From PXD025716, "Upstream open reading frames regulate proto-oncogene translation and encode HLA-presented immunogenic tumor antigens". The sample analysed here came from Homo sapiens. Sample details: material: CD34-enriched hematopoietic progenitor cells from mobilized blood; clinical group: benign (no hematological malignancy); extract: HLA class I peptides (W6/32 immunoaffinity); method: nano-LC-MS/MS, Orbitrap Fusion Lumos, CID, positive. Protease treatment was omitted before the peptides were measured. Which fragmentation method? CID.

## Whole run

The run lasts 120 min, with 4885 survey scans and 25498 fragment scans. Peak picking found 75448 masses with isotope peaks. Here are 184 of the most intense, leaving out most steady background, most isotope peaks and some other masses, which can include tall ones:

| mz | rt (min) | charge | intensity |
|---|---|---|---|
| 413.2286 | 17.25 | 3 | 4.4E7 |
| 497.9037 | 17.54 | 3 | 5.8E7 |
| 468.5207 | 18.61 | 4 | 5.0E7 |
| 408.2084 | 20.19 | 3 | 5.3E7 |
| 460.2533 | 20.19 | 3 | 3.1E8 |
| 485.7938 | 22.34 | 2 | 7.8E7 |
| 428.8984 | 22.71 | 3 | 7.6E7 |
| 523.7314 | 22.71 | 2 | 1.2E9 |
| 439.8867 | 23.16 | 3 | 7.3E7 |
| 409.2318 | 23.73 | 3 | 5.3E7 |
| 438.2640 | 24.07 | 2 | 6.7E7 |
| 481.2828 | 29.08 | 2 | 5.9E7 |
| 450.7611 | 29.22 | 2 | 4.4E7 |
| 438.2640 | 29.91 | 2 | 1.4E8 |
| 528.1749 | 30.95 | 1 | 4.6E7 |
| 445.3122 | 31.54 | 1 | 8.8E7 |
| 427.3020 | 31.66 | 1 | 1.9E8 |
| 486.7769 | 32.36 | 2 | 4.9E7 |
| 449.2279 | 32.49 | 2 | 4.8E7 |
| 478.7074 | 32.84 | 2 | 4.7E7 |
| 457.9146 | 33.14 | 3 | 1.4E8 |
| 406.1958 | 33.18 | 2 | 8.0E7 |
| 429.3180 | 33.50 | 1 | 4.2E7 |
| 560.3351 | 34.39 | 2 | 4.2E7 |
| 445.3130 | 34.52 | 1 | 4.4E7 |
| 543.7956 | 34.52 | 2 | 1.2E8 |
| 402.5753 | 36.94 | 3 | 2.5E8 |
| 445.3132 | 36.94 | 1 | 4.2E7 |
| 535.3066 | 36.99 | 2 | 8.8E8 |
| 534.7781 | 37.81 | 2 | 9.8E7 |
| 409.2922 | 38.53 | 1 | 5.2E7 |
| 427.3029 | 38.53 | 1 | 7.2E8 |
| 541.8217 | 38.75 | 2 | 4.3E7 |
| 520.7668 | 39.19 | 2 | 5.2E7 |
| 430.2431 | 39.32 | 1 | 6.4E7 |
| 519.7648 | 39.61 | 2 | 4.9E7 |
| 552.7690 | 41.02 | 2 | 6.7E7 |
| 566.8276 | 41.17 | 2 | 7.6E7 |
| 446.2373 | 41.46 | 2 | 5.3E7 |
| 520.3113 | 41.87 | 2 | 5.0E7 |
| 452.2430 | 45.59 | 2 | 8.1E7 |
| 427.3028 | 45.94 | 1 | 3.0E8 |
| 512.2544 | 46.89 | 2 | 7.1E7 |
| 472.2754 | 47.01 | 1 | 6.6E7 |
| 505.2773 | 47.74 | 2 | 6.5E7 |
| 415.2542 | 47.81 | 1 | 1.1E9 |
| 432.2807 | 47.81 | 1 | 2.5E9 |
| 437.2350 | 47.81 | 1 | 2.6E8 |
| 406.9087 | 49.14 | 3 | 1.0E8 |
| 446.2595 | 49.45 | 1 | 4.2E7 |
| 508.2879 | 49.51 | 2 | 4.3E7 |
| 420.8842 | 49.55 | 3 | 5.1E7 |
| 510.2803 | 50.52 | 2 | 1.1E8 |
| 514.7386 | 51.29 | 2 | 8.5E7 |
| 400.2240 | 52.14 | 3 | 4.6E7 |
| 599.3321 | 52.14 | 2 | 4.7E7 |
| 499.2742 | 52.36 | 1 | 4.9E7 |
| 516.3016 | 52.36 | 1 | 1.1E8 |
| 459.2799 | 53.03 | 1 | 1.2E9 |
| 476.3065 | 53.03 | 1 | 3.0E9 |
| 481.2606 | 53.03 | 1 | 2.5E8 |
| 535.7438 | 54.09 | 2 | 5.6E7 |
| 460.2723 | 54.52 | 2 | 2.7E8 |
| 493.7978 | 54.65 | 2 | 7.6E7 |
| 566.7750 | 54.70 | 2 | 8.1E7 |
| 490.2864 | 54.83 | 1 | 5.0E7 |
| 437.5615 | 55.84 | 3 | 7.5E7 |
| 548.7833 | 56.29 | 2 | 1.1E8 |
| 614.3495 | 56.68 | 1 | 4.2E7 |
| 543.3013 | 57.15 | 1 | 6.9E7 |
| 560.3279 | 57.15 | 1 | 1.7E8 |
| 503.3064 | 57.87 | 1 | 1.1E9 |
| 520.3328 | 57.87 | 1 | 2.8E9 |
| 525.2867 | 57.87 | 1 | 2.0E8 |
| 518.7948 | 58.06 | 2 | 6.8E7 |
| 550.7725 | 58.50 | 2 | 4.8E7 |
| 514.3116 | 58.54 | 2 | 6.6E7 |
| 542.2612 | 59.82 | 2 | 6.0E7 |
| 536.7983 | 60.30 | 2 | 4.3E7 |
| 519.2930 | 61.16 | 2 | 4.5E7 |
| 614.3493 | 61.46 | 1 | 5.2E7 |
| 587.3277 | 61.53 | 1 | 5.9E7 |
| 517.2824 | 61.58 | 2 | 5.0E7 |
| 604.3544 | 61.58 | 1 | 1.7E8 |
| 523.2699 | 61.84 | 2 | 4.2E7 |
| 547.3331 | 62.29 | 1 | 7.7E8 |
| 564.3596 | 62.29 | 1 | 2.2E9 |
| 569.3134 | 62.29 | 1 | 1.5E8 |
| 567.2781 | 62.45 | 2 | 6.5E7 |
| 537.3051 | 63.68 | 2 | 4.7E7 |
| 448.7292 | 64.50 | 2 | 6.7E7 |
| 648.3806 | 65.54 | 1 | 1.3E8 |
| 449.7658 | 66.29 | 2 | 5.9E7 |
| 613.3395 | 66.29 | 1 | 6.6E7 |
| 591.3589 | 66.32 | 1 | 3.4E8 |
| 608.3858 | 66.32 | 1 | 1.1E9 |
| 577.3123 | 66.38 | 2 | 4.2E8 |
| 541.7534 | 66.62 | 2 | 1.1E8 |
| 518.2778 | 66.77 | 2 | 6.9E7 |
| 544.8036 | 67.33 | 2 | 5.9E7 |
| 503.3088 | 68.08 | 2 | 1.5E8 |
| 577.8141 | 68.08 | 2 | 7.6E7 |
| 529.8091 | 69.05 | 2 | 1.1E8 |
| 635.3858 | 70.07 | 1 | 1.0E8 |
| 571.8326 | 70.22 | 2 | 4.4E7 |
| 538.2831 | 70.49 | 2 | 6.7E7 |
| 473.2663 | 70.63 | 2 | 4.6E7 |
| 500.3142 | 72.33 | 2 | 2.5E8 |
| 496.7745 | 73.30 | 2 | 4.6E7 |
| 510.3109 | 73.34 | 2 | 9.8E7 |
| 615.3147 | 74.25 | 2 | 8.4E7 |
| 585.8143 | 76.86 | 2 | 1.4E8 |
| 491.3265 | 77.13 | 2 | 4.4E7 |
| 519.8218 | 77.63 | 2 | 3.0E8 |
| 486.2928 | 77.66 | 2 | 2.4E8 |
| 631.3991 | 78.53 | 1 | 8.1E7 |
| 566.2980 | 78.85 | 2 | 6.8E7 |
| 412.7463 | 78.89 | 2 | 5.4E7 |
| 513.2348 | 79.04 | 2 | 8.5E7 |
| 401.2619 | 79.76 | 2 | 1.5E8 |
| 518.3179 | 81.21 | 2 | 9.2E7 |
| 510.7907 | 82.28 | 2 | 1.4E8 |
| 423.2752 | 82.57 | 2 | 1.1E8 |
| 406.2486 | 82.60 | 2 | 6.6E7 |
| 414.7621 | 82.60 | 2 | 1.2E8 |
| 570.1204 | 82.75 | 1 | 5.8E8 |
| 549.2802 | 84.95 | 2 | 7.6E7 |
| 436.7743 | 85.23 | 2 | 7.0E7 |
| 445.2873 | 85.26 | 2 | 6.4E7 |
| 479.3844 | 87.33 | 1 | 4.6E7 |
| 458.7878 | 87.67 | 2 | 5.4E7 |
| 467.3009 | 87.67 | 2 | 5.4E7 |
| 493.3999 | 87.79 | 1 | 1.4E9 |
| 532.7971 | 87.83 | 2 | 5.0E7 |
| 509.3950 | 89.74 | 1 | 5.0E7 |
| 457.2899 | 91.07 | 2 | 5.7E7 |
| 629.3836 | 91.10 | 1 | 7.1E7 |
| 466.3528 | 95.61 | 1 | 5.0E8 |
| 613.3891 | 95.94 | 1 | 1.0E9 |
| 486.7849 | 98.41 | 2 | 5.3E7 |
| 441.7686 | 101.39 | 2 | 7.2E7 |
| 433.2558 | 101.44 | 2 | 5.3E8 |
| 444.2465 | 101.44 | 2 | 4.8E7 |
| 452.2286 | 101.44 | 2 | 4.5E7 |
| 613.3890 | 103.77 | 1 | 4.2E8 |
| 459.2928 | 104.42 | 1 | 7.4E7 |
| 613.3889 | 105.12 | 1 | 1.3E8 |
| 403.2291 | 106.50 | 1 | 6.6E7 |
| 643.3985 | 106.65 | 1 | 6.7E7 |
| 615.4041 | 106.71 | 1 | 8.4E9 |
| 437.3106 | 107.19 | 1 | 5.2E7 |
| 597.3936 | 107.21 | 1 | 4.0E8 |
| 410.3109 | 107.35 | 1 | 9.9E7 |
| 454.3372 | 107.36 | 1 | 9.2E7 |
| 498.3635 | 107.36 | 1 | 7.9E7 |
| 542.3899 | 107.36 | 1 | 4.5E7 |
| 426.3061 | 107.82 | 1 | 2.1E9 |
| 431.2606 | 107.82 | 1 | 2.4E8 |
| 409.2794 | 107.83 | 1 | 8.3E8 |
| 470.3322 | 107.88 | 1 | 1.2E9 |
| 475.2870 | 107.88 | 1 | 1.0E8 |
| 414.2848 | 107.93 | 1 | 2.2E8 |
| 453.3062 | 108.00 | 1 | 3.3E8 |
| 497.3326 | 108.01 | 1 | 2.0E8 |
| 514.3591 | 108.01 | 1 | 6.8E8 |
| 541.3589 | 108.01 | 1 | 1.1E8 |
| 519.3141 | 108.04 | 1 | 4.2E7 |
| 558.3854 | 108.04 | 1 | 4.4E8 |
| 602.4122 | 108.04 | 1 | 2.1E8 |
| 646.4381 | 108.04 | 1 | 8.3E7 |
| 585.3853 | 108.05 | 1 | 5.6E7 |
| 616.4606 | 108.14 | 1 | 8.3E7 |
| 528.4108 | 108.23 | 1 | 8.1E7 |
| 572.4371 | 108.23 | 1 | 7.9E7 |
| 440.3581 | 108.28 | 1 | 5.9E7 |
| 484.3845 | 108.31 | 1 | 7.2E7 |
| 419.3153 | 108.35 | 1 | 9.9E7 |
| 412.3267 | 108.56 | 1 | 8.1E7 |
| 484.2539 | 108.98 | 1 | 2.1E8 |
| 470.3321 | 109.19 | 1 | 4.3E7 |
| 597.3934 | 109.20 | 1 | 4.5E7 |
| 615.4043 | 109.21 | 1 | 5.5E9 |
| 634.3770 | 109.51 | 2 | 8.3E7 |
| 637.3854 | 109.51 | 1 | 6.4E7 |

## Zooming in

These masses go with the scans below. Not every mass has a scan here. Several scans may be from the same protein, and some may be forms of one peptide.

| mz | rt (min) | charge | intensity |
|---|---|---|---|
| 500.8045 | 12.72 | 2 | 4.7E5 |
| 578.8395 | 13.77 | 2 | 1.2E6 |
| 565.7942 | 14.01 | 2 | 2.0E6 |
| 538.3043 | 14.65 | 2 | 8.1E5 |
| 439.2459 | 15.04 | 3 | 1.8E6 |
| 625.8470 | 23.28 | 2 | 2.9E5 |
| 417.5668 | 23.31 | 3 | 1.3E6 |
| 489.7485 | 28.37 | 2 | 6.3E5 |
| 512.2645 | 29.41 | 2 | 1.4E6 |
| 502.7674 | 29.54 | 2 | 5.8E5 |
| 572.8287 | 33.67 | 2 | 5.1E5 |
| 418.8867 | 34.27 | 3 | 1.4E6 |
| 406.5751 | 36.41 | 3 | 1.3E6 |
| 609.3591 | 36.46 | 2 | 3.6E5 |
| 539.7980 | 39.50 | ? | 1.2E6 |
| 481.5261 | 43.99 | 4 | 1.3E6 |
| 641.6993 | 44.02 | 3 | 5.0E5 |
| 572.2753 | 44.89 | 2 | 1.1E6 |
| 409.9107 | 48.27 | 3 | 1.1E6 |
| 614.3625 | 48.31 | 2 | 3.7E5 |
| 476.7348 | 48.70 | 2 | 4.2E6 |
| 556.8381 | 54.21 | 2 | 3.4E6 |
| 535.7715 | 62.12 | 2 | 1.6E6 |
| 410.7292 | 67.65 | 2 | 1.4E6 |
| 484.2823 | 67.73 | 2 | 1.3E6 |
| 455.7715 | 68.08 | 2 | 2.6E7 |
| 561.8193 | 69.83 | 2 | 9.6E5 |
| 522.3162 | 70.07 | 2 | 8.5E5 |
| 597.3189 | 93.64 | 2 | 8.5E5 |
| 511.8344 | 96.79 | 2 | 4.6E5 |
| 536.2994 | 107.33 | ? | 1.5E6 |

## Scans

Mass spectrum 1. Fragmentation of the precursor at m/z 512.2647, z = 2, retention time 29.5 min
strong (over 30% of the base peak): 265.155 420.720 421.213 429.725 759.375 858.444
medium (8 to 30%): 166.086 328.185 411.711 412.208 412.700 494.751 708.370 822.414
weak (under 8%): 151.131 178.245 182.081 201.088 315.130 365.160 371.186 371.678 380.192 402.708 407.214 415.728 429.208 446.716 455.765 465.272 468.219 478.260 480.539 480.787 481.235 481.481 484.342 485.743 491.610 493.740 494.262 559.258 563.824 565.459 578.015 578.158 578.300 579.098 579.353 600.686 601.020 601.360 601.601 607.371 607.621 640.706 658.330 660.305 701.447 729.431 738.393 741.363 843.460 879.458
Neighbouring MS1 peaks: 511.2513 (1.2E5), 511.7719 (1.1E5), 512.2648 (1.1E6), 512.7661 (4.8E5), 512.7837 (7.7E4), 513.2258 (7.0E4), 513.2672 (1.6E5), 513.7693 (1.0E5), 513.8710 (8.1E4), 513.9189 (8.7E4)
Candidates, best first:
- SRNSNTVVF (firm)
Source protein: TOX high mobility group box family member 4 (TOX4, O94842)
Fragment ions: 166.086 is y1+ +F; 265.155 is y2+ +V; 465.272 is y4+ +TV; 559.258 is b5+; 660.305 is b6+ +T; 759.375 is b7+ +V; 380.192 is b7++; 858.444 is b8+ +V; 429.725 is b8++; 741.363 is b7-H2O+; 371.186 is b7-H2O++; 371.678 is b7-NH3++; 420.720 is b8-H2O++; 421.213 is b8-NH3++

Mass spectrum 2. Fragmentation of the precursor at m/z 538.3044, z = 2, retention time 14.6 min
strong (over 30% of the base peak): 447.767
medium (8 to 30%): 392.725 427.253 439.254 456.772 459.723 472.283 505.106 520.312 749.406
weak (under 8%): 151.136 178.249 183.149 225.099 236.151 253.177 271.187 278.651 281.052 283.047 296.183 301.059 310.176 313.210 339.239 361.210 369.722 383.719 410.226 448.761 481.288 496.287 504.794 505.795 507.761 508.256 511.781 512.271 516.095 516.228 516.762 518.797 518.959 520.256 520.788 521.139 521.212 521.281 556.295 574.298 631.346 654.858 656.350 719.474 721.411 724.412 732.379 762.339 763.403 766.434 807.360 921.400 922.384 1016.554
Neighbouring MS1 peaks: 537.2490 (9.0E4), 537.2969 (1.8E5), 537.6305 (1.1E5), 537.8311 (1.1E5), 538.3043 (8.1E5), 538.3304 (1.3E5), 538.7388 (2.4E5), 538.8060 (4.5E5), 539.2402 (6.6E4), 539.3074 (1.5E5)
Candidates, best first:
- RRNEPIKY (firm)
Source protein: Probable ribosome biogenesis protein RLP24 (RSL24D1, Q9UHA3)
Fragment ions: 310.176 is y2+ +KY; 520.312 is y4+ +PI; 763.403 is y6+ +NE; 313.210 is b2+ +RR; 427.253 is b3+ +N; 556.295 is b4+ +E; 278.651 is b4++; 766.434 is b6+ +PI; 383.719 is b6++; 447.767 is b7++ +K; 631.346 is y5-H2O+; 296.183 is b2-NH3+; 410.226 is b3-NH3+; 749.406 is b6-NH3+; 439.254 is b7-NH3++; 339.239 is internal-PIK

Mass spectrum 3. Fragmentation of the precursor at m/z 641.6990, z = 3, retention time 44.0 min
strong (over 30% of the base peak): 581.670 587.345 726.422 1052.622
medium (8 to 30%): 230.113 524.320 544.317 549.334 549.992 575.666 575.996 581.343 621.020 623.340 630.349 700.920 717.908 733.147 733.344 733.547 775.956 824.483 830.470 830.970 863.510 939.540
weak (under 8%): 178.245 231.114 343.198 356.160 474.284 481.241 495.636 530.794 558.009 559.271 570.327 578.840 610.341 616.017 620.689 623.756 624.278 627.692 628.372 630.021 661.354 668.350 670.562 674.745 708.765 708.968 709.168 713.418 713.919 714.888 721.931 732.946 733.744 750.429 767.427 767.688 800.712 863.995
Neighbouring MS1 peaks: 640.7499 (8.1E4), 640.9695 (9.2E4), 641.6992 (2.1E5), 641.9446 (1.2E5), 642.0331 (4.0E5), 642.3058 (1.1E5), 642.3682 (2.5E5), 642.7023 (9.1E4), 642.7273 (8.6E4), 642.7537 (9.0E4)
Candidates, best first:
- (-17.03)-QFPVGRVHRLLRKGNY (good)
Source protein: Histone H2A type 1-D (H2AC7, P20671) (or a close relative)
Fragment ions: 481.241 is y4+; 750.429 is y6+ +LR; 863.510 is y7+ +L; 578.840 is y9++ +HR; 628.372 is y10++ +V; 356.160 is b3+ +(-17.03)-QFP; 668.350 is b6+ +VGR; 767.427 is b7+ +V; 530.794 is b9++ +HR; 587.345 is b10++ +L; 721.931 is b12++ +LR; 570.327 is y9-NH3++; 726.422 is y12-NH3++; 775.956 is y13-NH3++; 824.483 is y14-NH3++; 713.418 is b12-NH3++; 231.114 is a2+; 549.334 is internal-RVHR; 713.919 is b12-NH3++ isotope

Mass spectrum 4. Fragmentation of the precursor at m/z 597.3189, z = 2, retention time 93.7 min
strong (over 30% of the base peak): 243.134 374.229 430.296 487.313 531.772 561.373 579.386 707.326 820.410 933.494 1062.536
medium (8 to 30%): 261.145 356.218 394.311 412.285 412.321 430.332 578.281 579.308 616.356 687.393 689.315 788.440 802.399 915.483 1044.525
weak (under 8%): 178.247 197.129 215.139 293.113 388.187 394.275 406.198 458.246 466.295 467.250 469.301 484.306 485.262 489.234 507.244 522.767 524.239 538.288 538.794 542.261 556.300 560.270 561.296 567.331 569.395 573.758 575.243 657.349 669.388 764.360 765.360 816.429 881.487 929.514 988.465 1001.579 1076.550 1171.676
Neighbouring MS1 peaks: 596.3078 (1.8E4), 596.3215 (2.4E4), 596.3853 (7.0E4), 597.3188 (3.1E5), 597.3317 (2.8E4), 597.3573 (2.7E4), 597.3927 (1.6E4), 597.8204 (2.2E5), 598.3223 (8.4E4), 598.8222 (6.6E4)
Candidates, best first:
- EYLTAEILEL (firm)
Source protein: Histone H2A type 1-D (H2AC7, P20671) (or a close relative)
Fragment ions: 261.145 is y2+ +EL; 374.229 is y3+ +L; 487.313 is y4+ +I; 616.356 is y5+ +E; 687.393 is y6+ +A; 788.440 is y7+ +T; 293.113 is b2+ +EY; 406.198 is b3+ +L; 507.244 is b4+ +T; 578.281 is b5+ +A; 707.326 is b6+ +E; 820.410 is b7+ +I; 933.494 is b8+ +L; 1062.536 is b9+ +E; 243.134 is y2-H2O+; 356.218 is y3-H2O+; 469.301 is y4-H2O+; 669.388 is y6-H2O+; 388.187 is b3-H2O+; 489.234 is b4-H2O+; 560.270 is b5-H2O+; 689.315 is b6-H2O+; 802.399 is b7-H2O+; 915.483 is b8-H2O+; 1044.525 is b9-H2O+; 197.129 is internal-LT-H2O; 215.139 is internal-LT; 485.262 is internal-EILE

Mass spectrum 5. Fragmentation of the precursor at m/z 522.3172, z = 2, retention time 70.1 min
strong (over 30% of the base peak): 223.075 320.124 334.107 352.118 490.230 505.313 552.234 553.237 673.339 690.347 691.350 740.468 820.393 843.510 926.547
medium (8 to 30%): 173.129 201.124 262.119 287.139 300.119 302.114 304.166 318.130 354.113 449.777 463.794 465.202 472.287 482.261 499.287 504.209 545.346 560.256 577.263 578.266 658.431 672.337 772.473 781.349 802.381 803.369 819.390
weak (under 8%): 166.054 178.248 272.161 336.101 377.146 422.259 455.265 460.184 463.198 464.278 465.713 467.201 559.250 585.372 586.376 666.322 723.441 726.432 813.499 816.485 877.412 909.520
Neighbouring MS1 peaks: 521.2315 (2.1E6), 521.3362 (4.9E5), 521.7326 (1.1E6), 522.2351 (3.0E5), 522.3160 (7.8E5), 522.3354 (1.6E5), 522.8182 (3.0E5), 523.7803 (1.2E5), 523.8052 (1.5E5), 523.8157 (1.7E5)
Candidates, best first:
- SLANIKIWV (firm)
Source protein: Probable phospholipid-transporting ATPase IM (ATP8B4, Q8TF62)
Fragment ions: 304.166 is y2+ +WV; 545.346 is y4+ +KI; 658.431 is y5+ +I; 772.473 is y6+ +N; 843.510 is y7+ +A; 422.259 is y7++; 201.124 is b2+ +SL; 272.161 is b3+ +A; 499.287 is b5+ +NI; 740.468 is b7+ +KI; 926.547 is b8+ +W; 482.261 is b5-NH3+; 723.441 is b7-NH3+; 909.520 is b8-NH3+; 455.265 is b8-NH3++; 173.129 is a2+
Likely also present: NFDLSIEGM(+15.99), 2+, precursor 521.23. Ions: 166.054 is y1+; 223.075 is y2+; 262.119 is b2+; 352.118 is y3+; 377.146 is b3+; 465.202 is y4+; 490.230 is b4+; 552.234 is y5+; 577.263 is b5+; 690.347 is b6+; 819.390 is b7+

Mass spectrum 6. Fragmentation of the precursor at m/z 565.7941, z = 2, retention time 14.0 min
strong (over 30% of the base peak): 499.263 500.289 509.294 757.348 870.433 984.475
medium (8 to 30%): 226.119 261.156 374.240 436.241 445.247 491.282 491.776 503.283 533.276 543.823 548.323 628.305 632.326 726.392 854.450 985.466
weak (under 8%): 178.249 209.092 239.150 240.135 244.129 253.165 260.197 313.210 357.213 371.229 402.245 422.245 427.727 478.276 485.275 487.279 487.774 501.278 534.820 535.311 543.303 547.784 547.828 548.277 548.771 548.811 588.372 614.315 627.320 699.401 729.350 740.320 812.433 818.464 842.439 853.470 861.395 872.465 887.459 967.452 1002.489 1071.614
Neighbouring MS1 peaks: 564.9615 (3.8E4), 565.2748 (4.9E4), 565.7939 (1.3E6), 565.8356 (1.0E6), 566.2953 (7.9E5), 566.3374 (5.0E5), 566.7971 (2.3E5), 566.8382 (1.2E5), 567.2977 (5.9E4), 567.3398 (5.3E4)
Candidates, best first:
- IRNDEELNK (firm)
Source protein: Histone H2A type 1-D (H2AC7, P20671) (or a close relative)
Fragment ions: 261.156 is y2+ +NK; 374.240 is y3+ +L; 503.283 is y4+ +E; 632.326 is y5+ +E; 861.395 is y7+ +ND; 499.263 is b4+; 628.305 is b5+ +E; 757.348 is b6+ +E; 870.433 is b7+ +L; 984.475 is b8+ +N; 244.129 is y2-NH3+; 357.213 is y3-NH3+; 485.275 is y4-H2O+; 614.315 is y5-H2O+; 253.165 is b2-NH3+; 740.320 is b6-NH3+; 967.452 is b8-NH3+; 729.350 is a6+; 842.439 is a7+

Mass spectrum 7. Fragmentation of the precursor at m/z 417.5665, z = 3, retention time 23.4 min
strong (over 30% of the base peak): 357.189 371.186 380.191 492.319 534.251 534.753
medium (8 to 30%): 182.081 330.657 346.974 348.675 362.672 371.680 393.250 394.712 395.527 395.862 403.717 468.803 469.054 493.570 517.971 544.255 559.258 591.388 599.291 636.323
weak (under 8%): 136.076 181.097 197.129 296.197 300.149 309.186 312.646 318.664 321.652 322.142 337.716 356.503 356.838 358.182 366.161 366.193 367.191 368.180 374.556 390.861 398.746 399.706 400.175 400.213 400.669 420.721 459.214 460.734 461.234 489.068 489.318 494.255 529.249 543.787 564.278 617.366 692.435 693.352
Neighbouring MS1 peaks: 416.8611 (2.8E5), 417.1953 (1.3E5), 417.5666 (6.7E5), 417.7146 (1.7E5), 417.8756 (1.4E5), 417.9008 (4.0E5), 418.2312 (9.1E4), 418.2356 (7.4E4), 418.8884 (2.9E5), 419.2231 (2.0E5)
Compared with scan 1, this peptide measures about 227.16 Da heavier. The peaks in common include scan 1's b5+ and b7++. Moved by the same mass: that scan's y1+ to 393.250 (y3+ here), y2+ to 492.319 (y4+ here), y4+ to 692.435 (y6+ here).
Candidates, best first:
- SRNSNTVVFVK (firm)
Source protein: TOX high mobility group box family member 4 (TOX4, O94842)
Fragment ions: 393.250 is y3+ +FVK; 197.129 is y3++; 492.319 is y4+ +V; 591.388 is y5+ +V; 296.197 is y5++; 692.435 is y6+ +T; 358.182 is b3+ +SRN; 559.258 is b5+ +SN; 330.657 is b6++ +T; 380.191 is b7++ +V; 337.716 is y6-H2O++; 321.652 is b6-H2O++; 322.142 is b6-NH3++; 371.186 is b7-H2O++; 371.680 is b7-NH3++; 420.721 is b8-H2O++; 494.255 is b9-H2O++; 543.787 is b10-H2O++

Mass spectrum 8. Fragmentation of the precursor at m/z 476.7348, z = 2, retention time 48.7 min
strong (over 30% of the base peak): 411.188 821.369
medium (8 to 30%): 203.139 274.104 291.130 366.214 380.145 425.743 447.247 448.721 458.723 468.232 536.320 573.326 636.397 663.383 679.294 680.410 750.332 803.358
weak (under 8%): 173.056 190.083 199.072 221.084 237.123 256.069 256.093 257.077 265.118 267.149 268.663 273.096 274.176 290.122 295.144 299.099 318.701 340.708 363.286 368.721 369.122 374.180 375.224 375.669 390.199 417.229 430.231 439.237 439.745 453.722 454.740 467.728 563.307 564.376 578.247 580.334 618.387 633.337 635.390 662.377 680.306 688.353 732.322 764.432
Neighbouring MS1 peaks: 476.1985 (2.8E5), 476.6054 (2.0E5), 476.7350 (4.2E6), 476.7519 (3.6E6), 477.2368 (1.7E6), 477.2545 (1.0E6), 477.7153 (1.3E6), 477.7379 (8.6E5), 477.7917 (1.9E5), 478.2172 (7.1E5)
Candidates, best first:
- TYDPTTAAI (firm)
Source protein: RNA-binding motif, single-stranded-interacting protein 1 (RBMS1, P29558)
Fragment ions: 203.139 is y2+ +AI; 274.176 is y3+ +A; 375.224 is y4+ +T; 573.326 is y6+ +PT; 688.353 is y7+ +D; 265.118 is b2+ +TY; 380.145 is b3+ +D; 578.247 is b5+ +PT; 679.294 is b6+ +T; 750.332 is b7+ +A; 821.369 is b8+ +A; 732.322 is b7-H2O+; 803.358 is b8-H2O+; 237.123 is a2+; 467.728 is p-H2O++

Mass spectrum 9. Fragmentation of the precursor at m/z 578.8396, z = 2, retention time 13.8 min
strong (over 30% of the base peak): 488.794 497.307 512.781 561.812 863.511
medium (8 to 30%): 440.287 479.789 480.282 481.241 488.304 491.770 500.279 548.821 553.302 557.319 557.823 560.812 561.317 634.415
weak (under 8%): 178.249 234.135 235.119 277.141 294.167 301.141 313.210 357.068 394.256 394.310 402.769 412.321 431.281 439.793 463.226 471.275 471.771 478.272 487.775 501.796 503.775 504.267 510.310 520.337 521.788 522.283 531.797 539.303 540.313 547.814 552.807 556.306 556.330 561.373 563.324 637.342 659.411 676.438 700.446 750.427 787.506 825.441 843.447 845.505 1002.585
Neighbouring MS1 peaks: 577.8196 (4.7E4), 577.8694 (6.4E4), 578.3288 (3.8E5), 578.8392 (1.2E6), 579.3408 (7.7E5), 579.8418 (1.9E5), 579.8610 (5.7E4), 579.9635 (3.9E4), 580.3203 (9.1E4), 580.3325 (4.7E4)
Relative to scan 3, the neutral mass is about 766.41 Da lighter. The peaks in common include scan 3's y4+, y6+ and y7+.
Candidates, best first:
- HRLLRKGNY (firm)
Source protein: Histone H2A type 1-D (H2AC7, P20671) (or a close relative)
Fragment ions: 481.241 is y4+; 637.342 is y5+ +R; 750.427 is y6+ +L; 863.511 is y7+ +L; 510.310 is y8++ +R; 294.167 is b2+ +HR; 520.337 is b4+ +LL; 676.438 is b5+ +R; 402.769 is b6++ +K; 431.281 is b7++ +G; 488.304 is b8++ +N; 1002.585 is y8-NH3+; 501.796 is y8-NH3++; 277.141 is b2-NH3+; 659.411 is b5-NH3+; 787.506 is b6-NH3+; 394.256 is b6-NH3++; 479.789 is b8-NH3++

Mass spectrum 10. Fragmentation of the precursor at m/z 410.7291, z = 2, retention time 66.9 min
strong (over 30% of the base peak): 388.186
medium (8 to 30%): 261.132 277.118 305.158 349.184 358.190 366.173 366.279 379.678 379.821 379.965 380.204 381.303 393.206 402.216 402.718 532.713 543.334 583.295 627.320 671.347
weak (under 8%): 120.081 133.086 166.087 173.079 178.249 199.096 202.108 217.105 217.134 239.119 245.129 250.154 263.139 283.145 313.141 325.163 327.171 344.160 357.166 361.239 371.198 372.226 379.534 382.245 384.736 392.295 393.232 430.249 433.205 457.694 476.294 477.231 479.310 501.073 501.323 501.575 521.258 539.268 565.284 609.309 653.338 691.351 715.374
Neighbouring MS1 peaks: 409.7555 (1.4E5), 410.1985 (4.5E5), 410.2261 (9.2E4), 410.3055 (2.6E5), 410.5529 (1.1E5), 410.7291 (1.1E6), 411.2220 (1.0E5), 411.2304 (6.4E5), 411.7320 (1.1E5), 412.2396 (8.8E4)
Candidates, best first: unassigned

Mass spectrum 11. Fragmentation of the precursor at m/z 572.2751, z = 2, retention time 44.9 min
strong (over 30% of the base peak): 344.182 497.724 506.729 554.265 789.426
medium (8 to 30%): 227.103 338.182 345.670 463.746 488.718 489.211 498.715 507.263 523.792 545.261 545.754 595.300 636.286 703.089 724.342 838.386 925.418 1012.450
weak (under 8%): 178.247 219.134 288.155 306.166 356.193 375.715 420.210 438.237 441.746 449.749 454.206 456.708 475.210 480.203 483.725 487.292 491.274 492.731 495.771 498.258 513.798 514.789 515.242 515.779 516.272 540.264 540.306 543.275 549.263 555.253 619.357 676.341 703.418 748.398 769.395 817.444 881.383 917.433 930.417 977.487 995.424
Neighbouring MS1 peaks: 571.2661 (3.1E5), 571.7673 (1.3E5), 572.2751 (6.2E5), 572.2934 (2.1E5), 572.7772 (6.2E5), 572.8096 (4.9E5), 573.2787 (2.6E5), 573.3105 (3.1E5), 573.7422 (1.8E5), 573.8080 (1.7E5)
Candidates, best first:
- GRFFSENSSL (firm)
Source protein: Zinc finger protein 773 (ZNF773, Q6PK81)
Fragment ions: 219.134 is y2+ +SL; 306.166 is y3+ +S; 420.210 is y4+ +N; 636.286 is y6+ +SE; 930.417 is y8+ +FF; 595.300 is b5+; 724.342 is b6+ +E; 838.386 is b7+ +N; 925.418 is b8+ +S; 1012.450 is b9+ +S; 506.729 is b9++; 288.155 is y3-H2O+; 454.206 is b8-H2O++; 995.424 is b9-NH3+; 497.724 is b9-H2O++

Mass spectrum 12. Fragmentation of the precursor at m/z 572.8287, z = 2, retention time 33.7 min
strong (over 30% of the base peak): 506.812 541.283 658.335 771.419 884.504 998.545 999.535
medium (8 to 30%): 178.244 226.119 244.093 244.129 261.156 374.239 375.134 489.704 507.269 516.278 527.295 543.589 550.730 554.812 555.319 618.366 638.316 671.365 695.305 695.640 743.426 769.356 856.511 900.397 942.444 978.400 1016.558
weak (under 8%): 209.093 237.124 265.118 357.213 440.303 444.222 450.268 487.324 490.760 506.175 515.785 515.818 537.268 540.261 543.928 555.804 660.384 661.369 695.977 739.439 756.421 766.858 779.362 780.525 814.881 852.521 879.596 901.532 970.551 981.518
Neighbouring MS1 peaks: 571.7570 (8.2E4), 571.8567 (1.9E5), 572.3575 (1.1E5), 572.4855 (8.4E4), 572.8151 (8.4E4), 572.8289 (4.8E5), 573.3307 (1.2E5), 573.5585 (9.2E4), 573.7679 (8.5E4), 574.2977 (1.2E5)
Candidates, best first:
- RQLEMILNK (firm)
Source protein: Aldo-keto reductase family 1 member C3 (AKR1C3, P42330) (or a close relative)
Fragment ions: 261.156 is y2+ +NK; 374.239 is y3+ +L; 487.324 is y4+ +I; 618.366 is y5+ +M; 527.295 is b4+; 658.335 is b5+ +M; 771.419 is b6+ +I; 884.504 is b7+ +L; 998.545 is b8+ +N; 244.129 is y2-NH3+; 357.213 is y3-NH3+; 981.518 is b8-NH3+; 743.426 is a6+; 856.511 is a7+; 970.551 is a8+

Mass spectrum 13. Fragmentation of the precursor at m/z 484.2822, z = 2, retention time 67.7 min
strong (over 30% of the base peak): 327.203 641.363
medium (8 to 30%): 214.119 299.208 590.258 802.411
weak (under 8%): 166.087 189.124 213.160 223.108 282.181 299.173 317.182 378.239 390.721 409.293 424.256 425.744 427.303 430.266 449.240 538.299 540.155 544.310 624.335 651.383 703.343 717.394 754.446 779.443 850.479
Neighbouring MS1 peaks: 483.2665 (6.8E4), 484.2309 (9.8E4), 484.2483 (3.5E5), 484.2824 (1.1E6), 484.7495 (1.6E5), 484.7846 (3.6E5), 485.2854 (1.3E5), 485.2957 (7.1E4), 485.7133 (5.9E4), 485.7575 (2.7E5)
Candidates, best first:
- GGVLPNIQAV (firm)
Source protein: Histone H2A type 1-D (H2AC7, P20671) (or a close relative)
Fragment ions: 189.124 is y2+ +AV; 317.182 is y3+ +Q; 430.266 is y4+ +I; 544.310 is y5+ +N; 641.363 is y6+ +P; 754.446 is y7+ +L; 214.119 is b3+ +GGV; 327.203 is b4+ +L; 424.256 is b5+ +P; 538.299 is b6+ +N; 651.383 is b7+ +I; 779.443 is b8+ +Q; 850.479 is b9+ +A; 299.173 is y3-H2O+; 624.335 is y6-NH3+; 299.208 is a4+; 213.160 is internal-VL

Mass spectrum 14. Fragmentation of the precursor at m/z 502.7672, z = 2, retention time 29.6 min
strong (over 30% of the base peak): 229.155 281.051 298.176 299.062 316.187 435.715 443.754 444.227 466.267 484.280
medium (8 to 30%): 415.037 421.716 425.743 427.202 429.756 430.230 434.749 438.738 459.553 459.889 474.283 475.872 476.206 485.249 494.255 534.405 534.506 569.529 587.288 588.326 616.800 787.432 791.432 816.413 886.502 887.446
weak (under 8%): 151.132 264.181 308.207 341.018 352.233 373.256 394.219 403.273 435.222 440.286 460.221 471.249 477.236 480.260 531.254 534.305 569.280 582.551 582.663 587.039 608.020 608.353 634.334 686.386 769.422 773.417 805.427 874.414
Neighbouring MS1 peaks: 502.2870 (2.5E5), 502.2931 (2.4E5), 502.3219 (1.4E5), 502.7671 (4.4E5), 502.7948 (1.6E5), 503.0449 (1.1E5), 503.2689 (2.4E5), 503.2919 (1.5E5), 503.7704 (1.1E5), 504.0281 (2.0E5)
Candidates, best first:
- GRFINNNAV (firm)
Source protein: Cullin-1 (CUL1, Q13616)
Fragment ions: 531.254 is y5+; 474.283 is b4+; 588.326 is b5+ +N; 816.413 is b7+ +NN; 887.446 is b8+ +A; 444.227 is b8++; 435.222 is b8-H2O++; 435.715 is b8-NH3++; 494.255 is p-NH3++

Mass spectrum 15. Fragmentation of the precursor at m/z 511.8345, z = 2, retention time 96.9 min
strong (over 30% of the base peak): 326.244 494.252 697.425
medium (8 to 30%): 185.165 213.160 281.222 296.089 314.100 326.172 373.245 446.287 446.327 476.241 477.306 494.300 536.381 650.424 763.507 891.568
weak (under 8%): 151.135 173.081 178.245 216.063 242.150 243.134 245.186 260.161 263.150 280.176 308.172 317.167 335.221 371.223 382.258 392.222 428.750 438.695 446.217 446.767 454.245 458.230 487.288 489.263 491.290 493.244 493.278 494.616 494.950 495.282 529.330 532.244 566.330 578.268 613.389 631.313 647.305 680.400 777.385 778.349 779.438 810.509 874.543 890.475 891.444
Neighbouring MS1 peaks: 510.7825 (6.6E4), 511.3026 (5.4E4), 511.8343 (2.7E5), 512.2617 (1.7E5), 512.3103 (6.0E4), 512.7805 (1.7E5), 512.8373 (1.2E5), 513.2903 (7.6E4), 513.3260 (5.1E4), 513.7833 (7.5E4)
Candidates, best first:
- VLLPLNLQL (firm)
Source protein: Complement receptor type 1 (CR1, P17927)
Fragment ions: 260.161 is y2+ +QL; 373.245 is y3+ +L; 487.288 is y4+ +N; 697.425 is y6+ +PL; 810.509 is y7+ +L; 213.160 is b2+ +VL; 326.244 is b3+ +L; 536.381 is b5+ +PL; 650.424 is b6+ +N; 763.507 is b7+ +L; 891.568 is b8+ +Q; 242.150 is y2-H2O+; 243.134 is y2-NH3+; 680.400 is y6-NH3+; 874.543 is b8-NH3+; 185.165 is a2+; 566.330 is internal-PLNLQ

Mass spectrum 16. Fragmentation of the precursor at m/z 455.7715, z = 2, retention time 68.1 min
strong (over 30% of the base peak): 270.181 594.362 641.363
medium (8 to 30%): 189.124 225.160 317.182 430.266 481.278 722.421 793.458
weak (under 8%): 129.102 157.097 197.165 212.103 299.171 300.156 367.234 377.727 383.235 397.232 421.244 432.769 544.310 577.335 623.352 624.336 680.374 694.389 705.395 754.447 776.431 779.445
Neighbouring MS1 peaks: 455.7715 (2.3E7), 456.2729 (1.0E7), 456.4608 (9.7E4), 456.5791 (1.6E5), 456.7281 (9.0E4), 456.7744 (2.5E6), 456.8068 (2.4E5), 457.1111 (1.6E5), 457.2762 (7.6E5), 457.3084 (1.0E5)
Relative to scan 13, the neutral mass is about 57.02 Da lighter. Recurring here: that scan's y2+, y3+, y4+, y5+, y6+ and y7+. Moved by the same mass: that scan's b3+ to 157.097 (b2+ here), b4+ to 270.181 (b3+ here), b5+ to 367.234 (b4+ here), b6+ to 481.278 (b5+ here), b7+ to 594.362 (b6+ here).
Candidates, best first:
- GVLPNIQAV (firm)
Source protein: Histone H2A type 1-D (H2AC7, P20671) (or a close relative)
Fragment ions: 189.124 is y2+ +AV; 317.182 is y3+ +Q; 430.266 is y4+ +I; 544.310 is y5+ +N; 641.363 is y6+ +P; 754.447 is y7+ +L; 157.097 is b2+ +GV; 270.181 is b3+ +L; 367.234 is b4+ +P; 481.278 is b5+ +N; 594.362 is b6+ +I; 722.421 is b7+ +Q; 793.458 is b8+ +A; 299.171 is y3-H2O+; 300.156 is y3-NH3+; 624.336 is y6-NH3+; 577.335 is b6-NH3+; 705.395 is b7-NH3+; 776.431 is b8-NH3+; 129.102 is a2+; 212.103 is internal-PN

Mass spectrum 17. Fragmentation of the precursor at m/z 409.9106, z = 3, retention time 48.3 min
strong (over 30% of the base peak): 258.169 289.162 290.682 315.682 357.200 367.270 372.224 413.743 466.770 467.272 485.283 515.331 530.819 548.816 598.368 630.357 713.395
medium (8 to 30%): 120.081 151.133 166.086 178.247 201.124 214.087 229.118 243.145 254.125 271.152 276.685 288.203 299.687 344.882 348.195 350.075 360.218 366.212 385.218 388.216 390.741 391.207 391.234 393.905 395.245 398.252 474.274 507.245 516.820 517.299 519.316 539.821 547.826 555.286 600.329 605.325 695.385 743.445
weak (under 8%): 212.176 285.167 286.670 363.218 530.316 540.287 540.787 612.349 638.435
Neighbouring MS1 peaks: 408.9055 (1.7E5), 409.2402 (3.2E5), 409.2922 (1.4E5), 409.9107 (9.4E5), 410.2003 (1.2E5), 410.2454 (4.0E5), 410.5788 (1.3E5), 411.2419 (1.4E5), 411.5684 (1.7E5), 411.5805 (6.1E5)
Candidates, best first:
- RQLSLDINRL (firm)
Source protein: Bromodomain-containing protein 3 (BRD3, Q15059)
Fragment ions: 288.203 is y2+ +RL; 515.331 is y4+ +IN; 258.169 is y4++; 630.357 is y5+ +D; 315.682 is y5++; 743.445 is y6+ +L; 372.224 is y6++; 285.167 is b2+ +RQ; 398.252 is b3+ +L; 485.283 is b4+ +S; 243.145 is b4++; 598.368 is b5+ +L; 299.687 is b5++; 713.395 is b6+ +D; 357.200 is b6++; 413.743 is b7++ +I; 548.816 is b9++ +NR; 385.218 is y3-NH3+; 612.349 is y5-H2O+; 363.218 is y6-H2O++; 467.272 is b4-H2O+; 290.682 is b5-H2O++; 695.385 is b6-H2O+; 348.195 is b6-H2O++; 201.124 is internal-LS; 229.118 is internal-LD; 271.152 is internal-NR

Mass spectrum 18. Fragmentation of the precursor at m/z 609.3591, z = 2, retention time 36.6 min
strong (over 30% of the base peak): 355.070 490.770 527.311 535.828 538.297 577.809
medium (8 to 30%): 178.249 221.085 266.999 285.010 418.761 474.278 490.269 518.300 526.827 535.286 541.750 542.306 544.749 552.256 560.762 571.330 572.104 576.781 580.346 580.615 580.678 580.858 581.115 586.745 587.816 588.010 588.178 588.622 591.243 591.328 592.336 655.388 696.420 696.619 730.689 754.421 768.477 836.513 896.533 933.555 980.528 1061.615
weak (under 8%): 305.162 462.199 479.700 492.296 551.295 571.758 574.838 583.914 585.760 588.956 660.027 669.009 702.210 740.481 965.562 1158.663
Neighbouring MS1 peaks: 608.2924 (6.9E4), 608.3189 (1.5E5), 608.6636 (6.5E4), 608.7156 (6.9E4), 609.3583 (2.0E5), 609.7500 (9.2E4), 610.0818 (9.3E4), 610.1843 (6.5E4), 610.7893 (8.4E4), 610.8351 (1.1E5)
Candidates, best first:
- RQASVIIQRF (good)
Source protein: Unconventional myosin-IXa (MYO9A, B2RTY4)
Fragment ions: 933.555 is y8+; 1061.615 is y9+ +Q; 542.306 is b5+; 655.388 is b6+ +I; 768.477 is b7+ +I; 896.533 is b8+ +Q; 526.827 is b9++ +R; 305.162 is y2-NH3+; 740.481 is a7+

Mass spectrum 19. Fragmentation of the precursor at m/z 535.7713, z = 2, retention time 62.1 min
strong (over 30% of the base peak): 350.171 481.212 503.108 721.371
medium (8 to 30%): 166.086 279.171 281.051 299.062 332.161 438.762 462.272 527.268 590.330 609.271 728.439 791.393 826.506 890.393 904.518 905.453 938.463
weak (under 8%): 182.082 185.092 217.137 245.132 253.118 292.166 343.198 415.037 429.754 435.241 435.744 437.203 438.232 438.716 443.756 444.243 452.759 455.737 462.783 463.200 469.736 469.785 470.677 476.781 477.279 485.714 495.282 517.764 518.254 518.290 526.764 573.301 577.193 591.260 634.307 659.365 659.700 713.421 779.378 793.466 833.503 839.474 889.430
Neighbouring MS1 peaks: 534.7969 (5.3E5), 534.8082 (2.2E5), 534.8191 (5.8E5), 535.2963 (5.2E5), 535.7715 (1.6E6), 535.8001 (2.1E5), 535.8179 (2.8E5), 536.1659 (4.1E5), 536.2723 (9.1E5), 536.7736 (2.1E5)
Candidates, best first:
- KYGIQMPSF (firm)
Source protein: Ras GTPase-activating-like protein IQGAP2 (IQGAP2, Q13576)
Fragment ions: 166.086 is y1+ +F; 253.118 is y2+ +S; 350.171 is y3+ +P; 481.212 is y4+ +M; 609.271 is y5+ +Q; 779.378 is y7+ +GI; 292.166 is b2+ +KY; 462.272 is b4+ +GI; 590.330 is b5+ +Q; 721.371 is b6+ +M; 905.453 is b8+ +PS; 463.200 is y4-H2O+; 591.260 is y5-H2O+; 332.161 is b3-NH3+; 573.301 is b5-NH3+; 526.764 is p-H2O++; 185.092 is internal-PS

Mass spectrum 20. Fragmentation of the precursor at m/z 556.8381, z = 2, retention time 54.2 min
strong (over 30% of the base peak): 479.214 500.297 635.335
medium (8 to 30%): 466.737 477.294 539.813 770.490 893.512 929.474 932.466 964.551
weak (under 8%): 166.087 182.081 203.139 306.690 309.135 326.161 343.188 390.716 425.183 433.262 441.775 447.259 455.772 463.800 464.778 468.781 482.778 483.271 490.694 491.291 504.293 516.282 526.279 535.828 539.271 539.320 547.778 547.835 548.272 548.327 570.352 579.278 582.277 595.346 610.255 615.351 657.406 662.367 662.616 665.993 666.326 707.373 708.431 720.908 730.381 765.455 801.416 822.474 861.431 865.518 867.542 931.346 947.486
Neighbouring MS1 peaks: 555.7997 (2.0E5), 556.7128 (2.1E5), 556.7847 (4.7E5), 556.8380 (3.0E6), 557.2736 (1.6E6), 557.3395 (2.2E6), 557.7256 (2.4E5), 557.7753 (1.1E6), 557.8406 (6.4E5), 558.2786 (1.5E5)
Candidates, best first:
- WRLRLGGAAL (firm)
Source protein: Pituitary tumor-transforming gene 1 protein-interacting protein (PTTG1IP, P53801)
Fragment ions: 203.139 is y2+ +AL; 657.406 is y7+; 770.490 is y8+ +L; 463.800 is y9++ +R; 343.188 is b2+ +WR; 455.772 is b8++; 491.291 is b9++ +A; 326.161 is b2-NH3+; 595.346 is b4-NH3+; 708.431 is b5-NH3+; 765.455 is b6-NH3+; 822.474 is b7-NH3+; 893.512 is b8-NH3+; 447.259 is b8-NH3++; 964.551 is b9-NH3+; 482.778 is b9-NH3++; 547.835 is p-H2O++; 548.327 is p-NH3++
Likely also present: SRFLMPEAY, 2+, precursor 557.27. Ions: 182.081 is y1+; 479.214 is y4+; 504.293 is b4+; 610.255 is y5+; 635.335 is b5+; 861.431 is b7+; 932.466 is b8+

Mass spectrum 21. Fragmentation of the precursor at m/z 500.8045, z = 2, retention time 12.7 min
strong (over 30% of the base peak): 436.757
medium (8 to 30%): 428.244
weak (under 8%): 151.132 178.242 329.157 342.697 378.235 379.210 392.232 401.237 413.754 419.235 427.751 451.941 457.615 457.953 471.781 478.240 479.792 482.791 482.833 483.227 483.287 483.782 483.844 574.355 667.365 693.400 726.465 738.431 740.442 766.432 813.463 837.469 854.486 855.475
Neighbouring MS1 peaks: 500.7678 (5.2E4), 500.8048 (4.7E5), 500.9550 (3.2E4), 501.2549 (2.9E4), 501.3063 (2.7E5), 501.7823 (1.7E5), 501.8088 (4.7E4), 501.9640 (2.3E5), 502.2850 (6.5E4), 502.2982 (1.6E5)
Candidates, best first:
- RRNLGSVAK (good)
Source protein: Ras GTPase-activating-like protein IQGAP2 (IQGAP2, Q13576)
Fragment ions: 574.355 is y6+; 342.697 is b6++; 392.232 is b7++ +V; 854.486 is b8+ +A; 427.751 is b8++; 667.365 is b6-NH3+; 766.432 is b7-NH3+; 837.469 is b8-NH3+; 419.235 is b8-NH3++

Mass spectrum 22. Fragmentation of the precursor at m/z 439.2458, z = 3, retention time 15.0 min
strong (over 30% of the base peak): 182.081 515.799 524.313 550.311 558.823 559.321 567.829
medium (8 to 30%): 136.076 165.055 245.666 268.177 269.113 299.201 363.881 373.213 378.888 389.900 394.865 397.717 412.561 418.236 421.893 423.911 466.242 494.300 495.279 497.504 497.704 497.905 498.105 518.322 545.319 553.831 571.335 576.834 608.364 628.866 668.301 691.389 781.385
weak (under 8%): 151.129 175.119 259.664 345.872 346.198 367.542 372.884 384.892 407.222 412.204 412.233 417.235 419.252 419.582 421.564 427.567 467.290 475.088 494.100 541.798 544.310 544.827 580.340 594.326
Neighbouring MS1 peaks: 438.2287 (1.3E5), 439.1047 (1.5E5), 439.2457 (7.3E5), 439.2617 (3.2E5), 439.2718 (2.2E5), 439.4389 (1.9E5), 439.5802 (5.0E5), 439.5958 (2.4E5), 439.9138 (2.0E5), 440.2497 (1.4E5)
Candidates, best first:
- KRIHIRENSY (firm)
Source protein: Zinc finger protein 714 (ZNF714, Q96N38) (or a close relative)
Fragment ions: 182.081 is y1+ +Y; 269.113 is y2+ +S; 668.301 is y5+ +REN; 781.385 is y6+ +I; 268.177 is b4++; 467.290 is b7++ +IRE; 524.313 is b8++ +N; 567.829 is b9++ +S; 518.322 is b4-NH3+; 259.664 is b4-NH3++; 515.799 is b8-NH3++; 558.823 is b9-H2O++; 559.321 is b9-NH3++; 136.076 is Y immonium

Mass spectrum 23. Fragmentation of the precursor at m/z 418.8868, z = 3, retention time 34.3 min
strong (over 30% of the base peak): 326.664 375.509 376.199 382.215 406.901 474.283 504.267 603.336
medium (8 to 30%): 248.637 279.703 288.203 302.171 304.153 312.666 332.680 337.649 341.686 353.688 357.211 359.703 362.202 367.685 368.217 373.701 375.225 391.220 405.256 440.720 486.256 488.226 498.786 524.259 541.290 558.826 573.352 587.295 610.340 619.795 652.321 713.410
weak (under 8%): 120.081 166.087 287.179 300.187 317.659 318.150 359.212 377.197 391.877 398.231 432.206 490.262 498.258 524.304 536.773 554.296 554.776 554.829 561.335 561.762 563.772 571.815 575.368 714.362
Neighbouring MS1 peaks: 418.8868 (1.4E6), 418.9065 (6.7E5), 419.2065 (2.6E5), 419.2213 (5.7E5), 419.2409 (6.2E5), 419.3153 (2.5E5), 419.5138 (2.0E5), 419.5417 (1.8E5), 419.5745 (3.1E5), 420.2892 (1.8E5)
Candidates, best first:
- GRYFQVEVEK (firm)
Source protein: Serine protease FAM111A (FAM111A, Q96PZ2)
Fragment ions: 375.225 is y3+ +VEK; 504.267 is y4+ +E; 603.336 is y5+ +V; 302.171 is y5++; 377.197 is b3+ +GRY; 524.259 is b4+ +F; 652.321 is b5+ +Q; 326.664 is b5++; 376.199 is b6++ +V; 440.720 is b7++ +E; 554.776 is b9++ +VE; 357.211 is y3-H2O+; 486.256 is y4-H2O+; 714.362 is y6-NH3+; 317.659 is b5-H2O++; 318.150 is b5-NH3++; 367.685 is b6-NH3++; 432.206 is b7-NH3++; 120.081 is F immonium

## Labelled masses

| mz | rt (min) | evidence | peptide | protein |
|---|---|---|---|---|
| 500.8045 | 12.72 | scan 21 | RRNLGSVAK | IQGAP2 |
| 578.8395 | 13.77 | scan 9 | HRLLRKGNY | H2AC7 (or a close relative) |
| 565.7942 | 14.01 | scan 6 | IRNDEELNK | H2AC7 (or a close relative) |
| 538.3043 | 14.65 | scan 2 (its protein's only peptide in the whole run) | RRNEPIKY | RSL24D1 (rests on one peptide) |
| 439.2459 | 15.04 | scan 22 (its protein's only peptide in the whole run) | KRIHIRENSY | ZNF714 (or a close relative) (rests on one peptide) |
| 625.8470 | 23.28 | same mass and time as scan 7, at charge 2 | SRNSNTVVFVK | TOX4 |
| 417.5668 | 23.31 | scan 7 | SRNSNTVVFVK | TOX4 |
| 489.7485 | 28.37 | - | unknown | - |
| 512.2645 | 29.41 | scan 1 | SRNSNTVVF | TOX4 |
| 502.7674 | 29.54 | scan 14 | GRFINNNAV | CUL1 |
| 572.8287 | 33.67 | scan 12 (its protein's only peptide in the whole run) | RQLEMILNK | AKR1C3 (or a close relative) (rests on one peptide) |
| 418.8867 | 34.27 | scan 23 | GRYFQVEVEK | FAM111A |
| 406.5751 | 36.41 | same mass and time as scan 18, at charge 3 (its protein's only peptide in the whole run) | RQASVIIQRF | MYO9A (rests on one peptide) |
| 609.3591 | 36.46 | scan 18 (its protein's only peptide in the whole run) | RQASVIIQRF | MYO9A (rests on one peptide) |
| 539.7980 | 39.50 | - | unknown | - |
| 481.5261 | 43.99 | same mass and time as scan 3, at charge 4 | (-17.03)-QFPVGRVHRLLRKGNY | H2AC7 (or a close relative) |
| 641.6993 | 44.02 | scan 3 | (-17.03)-QFPVGRVHRLLRKGNY | H2AC7 (or a close relative) |
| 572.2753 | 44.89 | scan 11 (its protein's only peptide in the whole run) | GRFFSENSSL | ZNF773 (rests on one peptide) |
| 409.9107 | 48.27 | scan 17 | RQLSLDINRL | BRD3 |
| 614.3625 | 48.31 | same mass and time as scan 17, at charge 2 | RQLSLDINRL | BRD3 |
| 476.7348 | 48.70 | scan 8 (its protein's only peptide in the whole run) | TYDPTTAAI | RBMS1 (rests on one peptide) |
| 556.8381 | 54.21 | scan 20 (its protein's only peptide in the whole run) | WRLRLGGAAL | PTTG1IP (rests on one peptide) |
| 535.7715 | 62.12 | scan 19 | KYGIQMPSF | IQGAP2 |
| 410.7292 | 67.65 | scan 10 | unknown | - |
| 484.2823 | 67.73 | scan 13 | GGVLPNIQAV | H2AC7 (or a close relative) |
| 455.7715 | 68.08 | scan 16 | GVLPNIQAV | H2AC7 (or a close relative) |
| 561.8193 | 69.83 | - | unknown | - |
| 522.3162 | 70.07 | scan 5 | SLANIKIWV | ATP8B4 |
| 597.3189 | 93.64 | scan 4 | EYLTAEILEL | H2AC7 (or a close relative) |
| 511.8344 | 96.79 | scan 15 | VLLPLNLQL | CR1 |
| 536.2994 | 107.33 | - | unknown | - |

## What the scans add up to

- Scans 1 and 7: 2 peptides of TOX high mobility group box family member 4 (TOX4, O94842). These scans cover residues 611-621 of its 621 residues.
- Scans 3, 4, 6, 9, 13 and 16: 6 peptides of Histone H2A type 1-D (H2AC7, P20671). These scans cover residues 25-40, 57-66, 88-96 and 106-115 of its 130 residues. Each could also come from a close relative.
- Scans 19 and 21: 2 peptides of Ras GTPase-activating-like protein IQGAP2 (IQGAP2, Q13576). These scans cover residues 188-196 and 1135-1143 of its 1575 residues.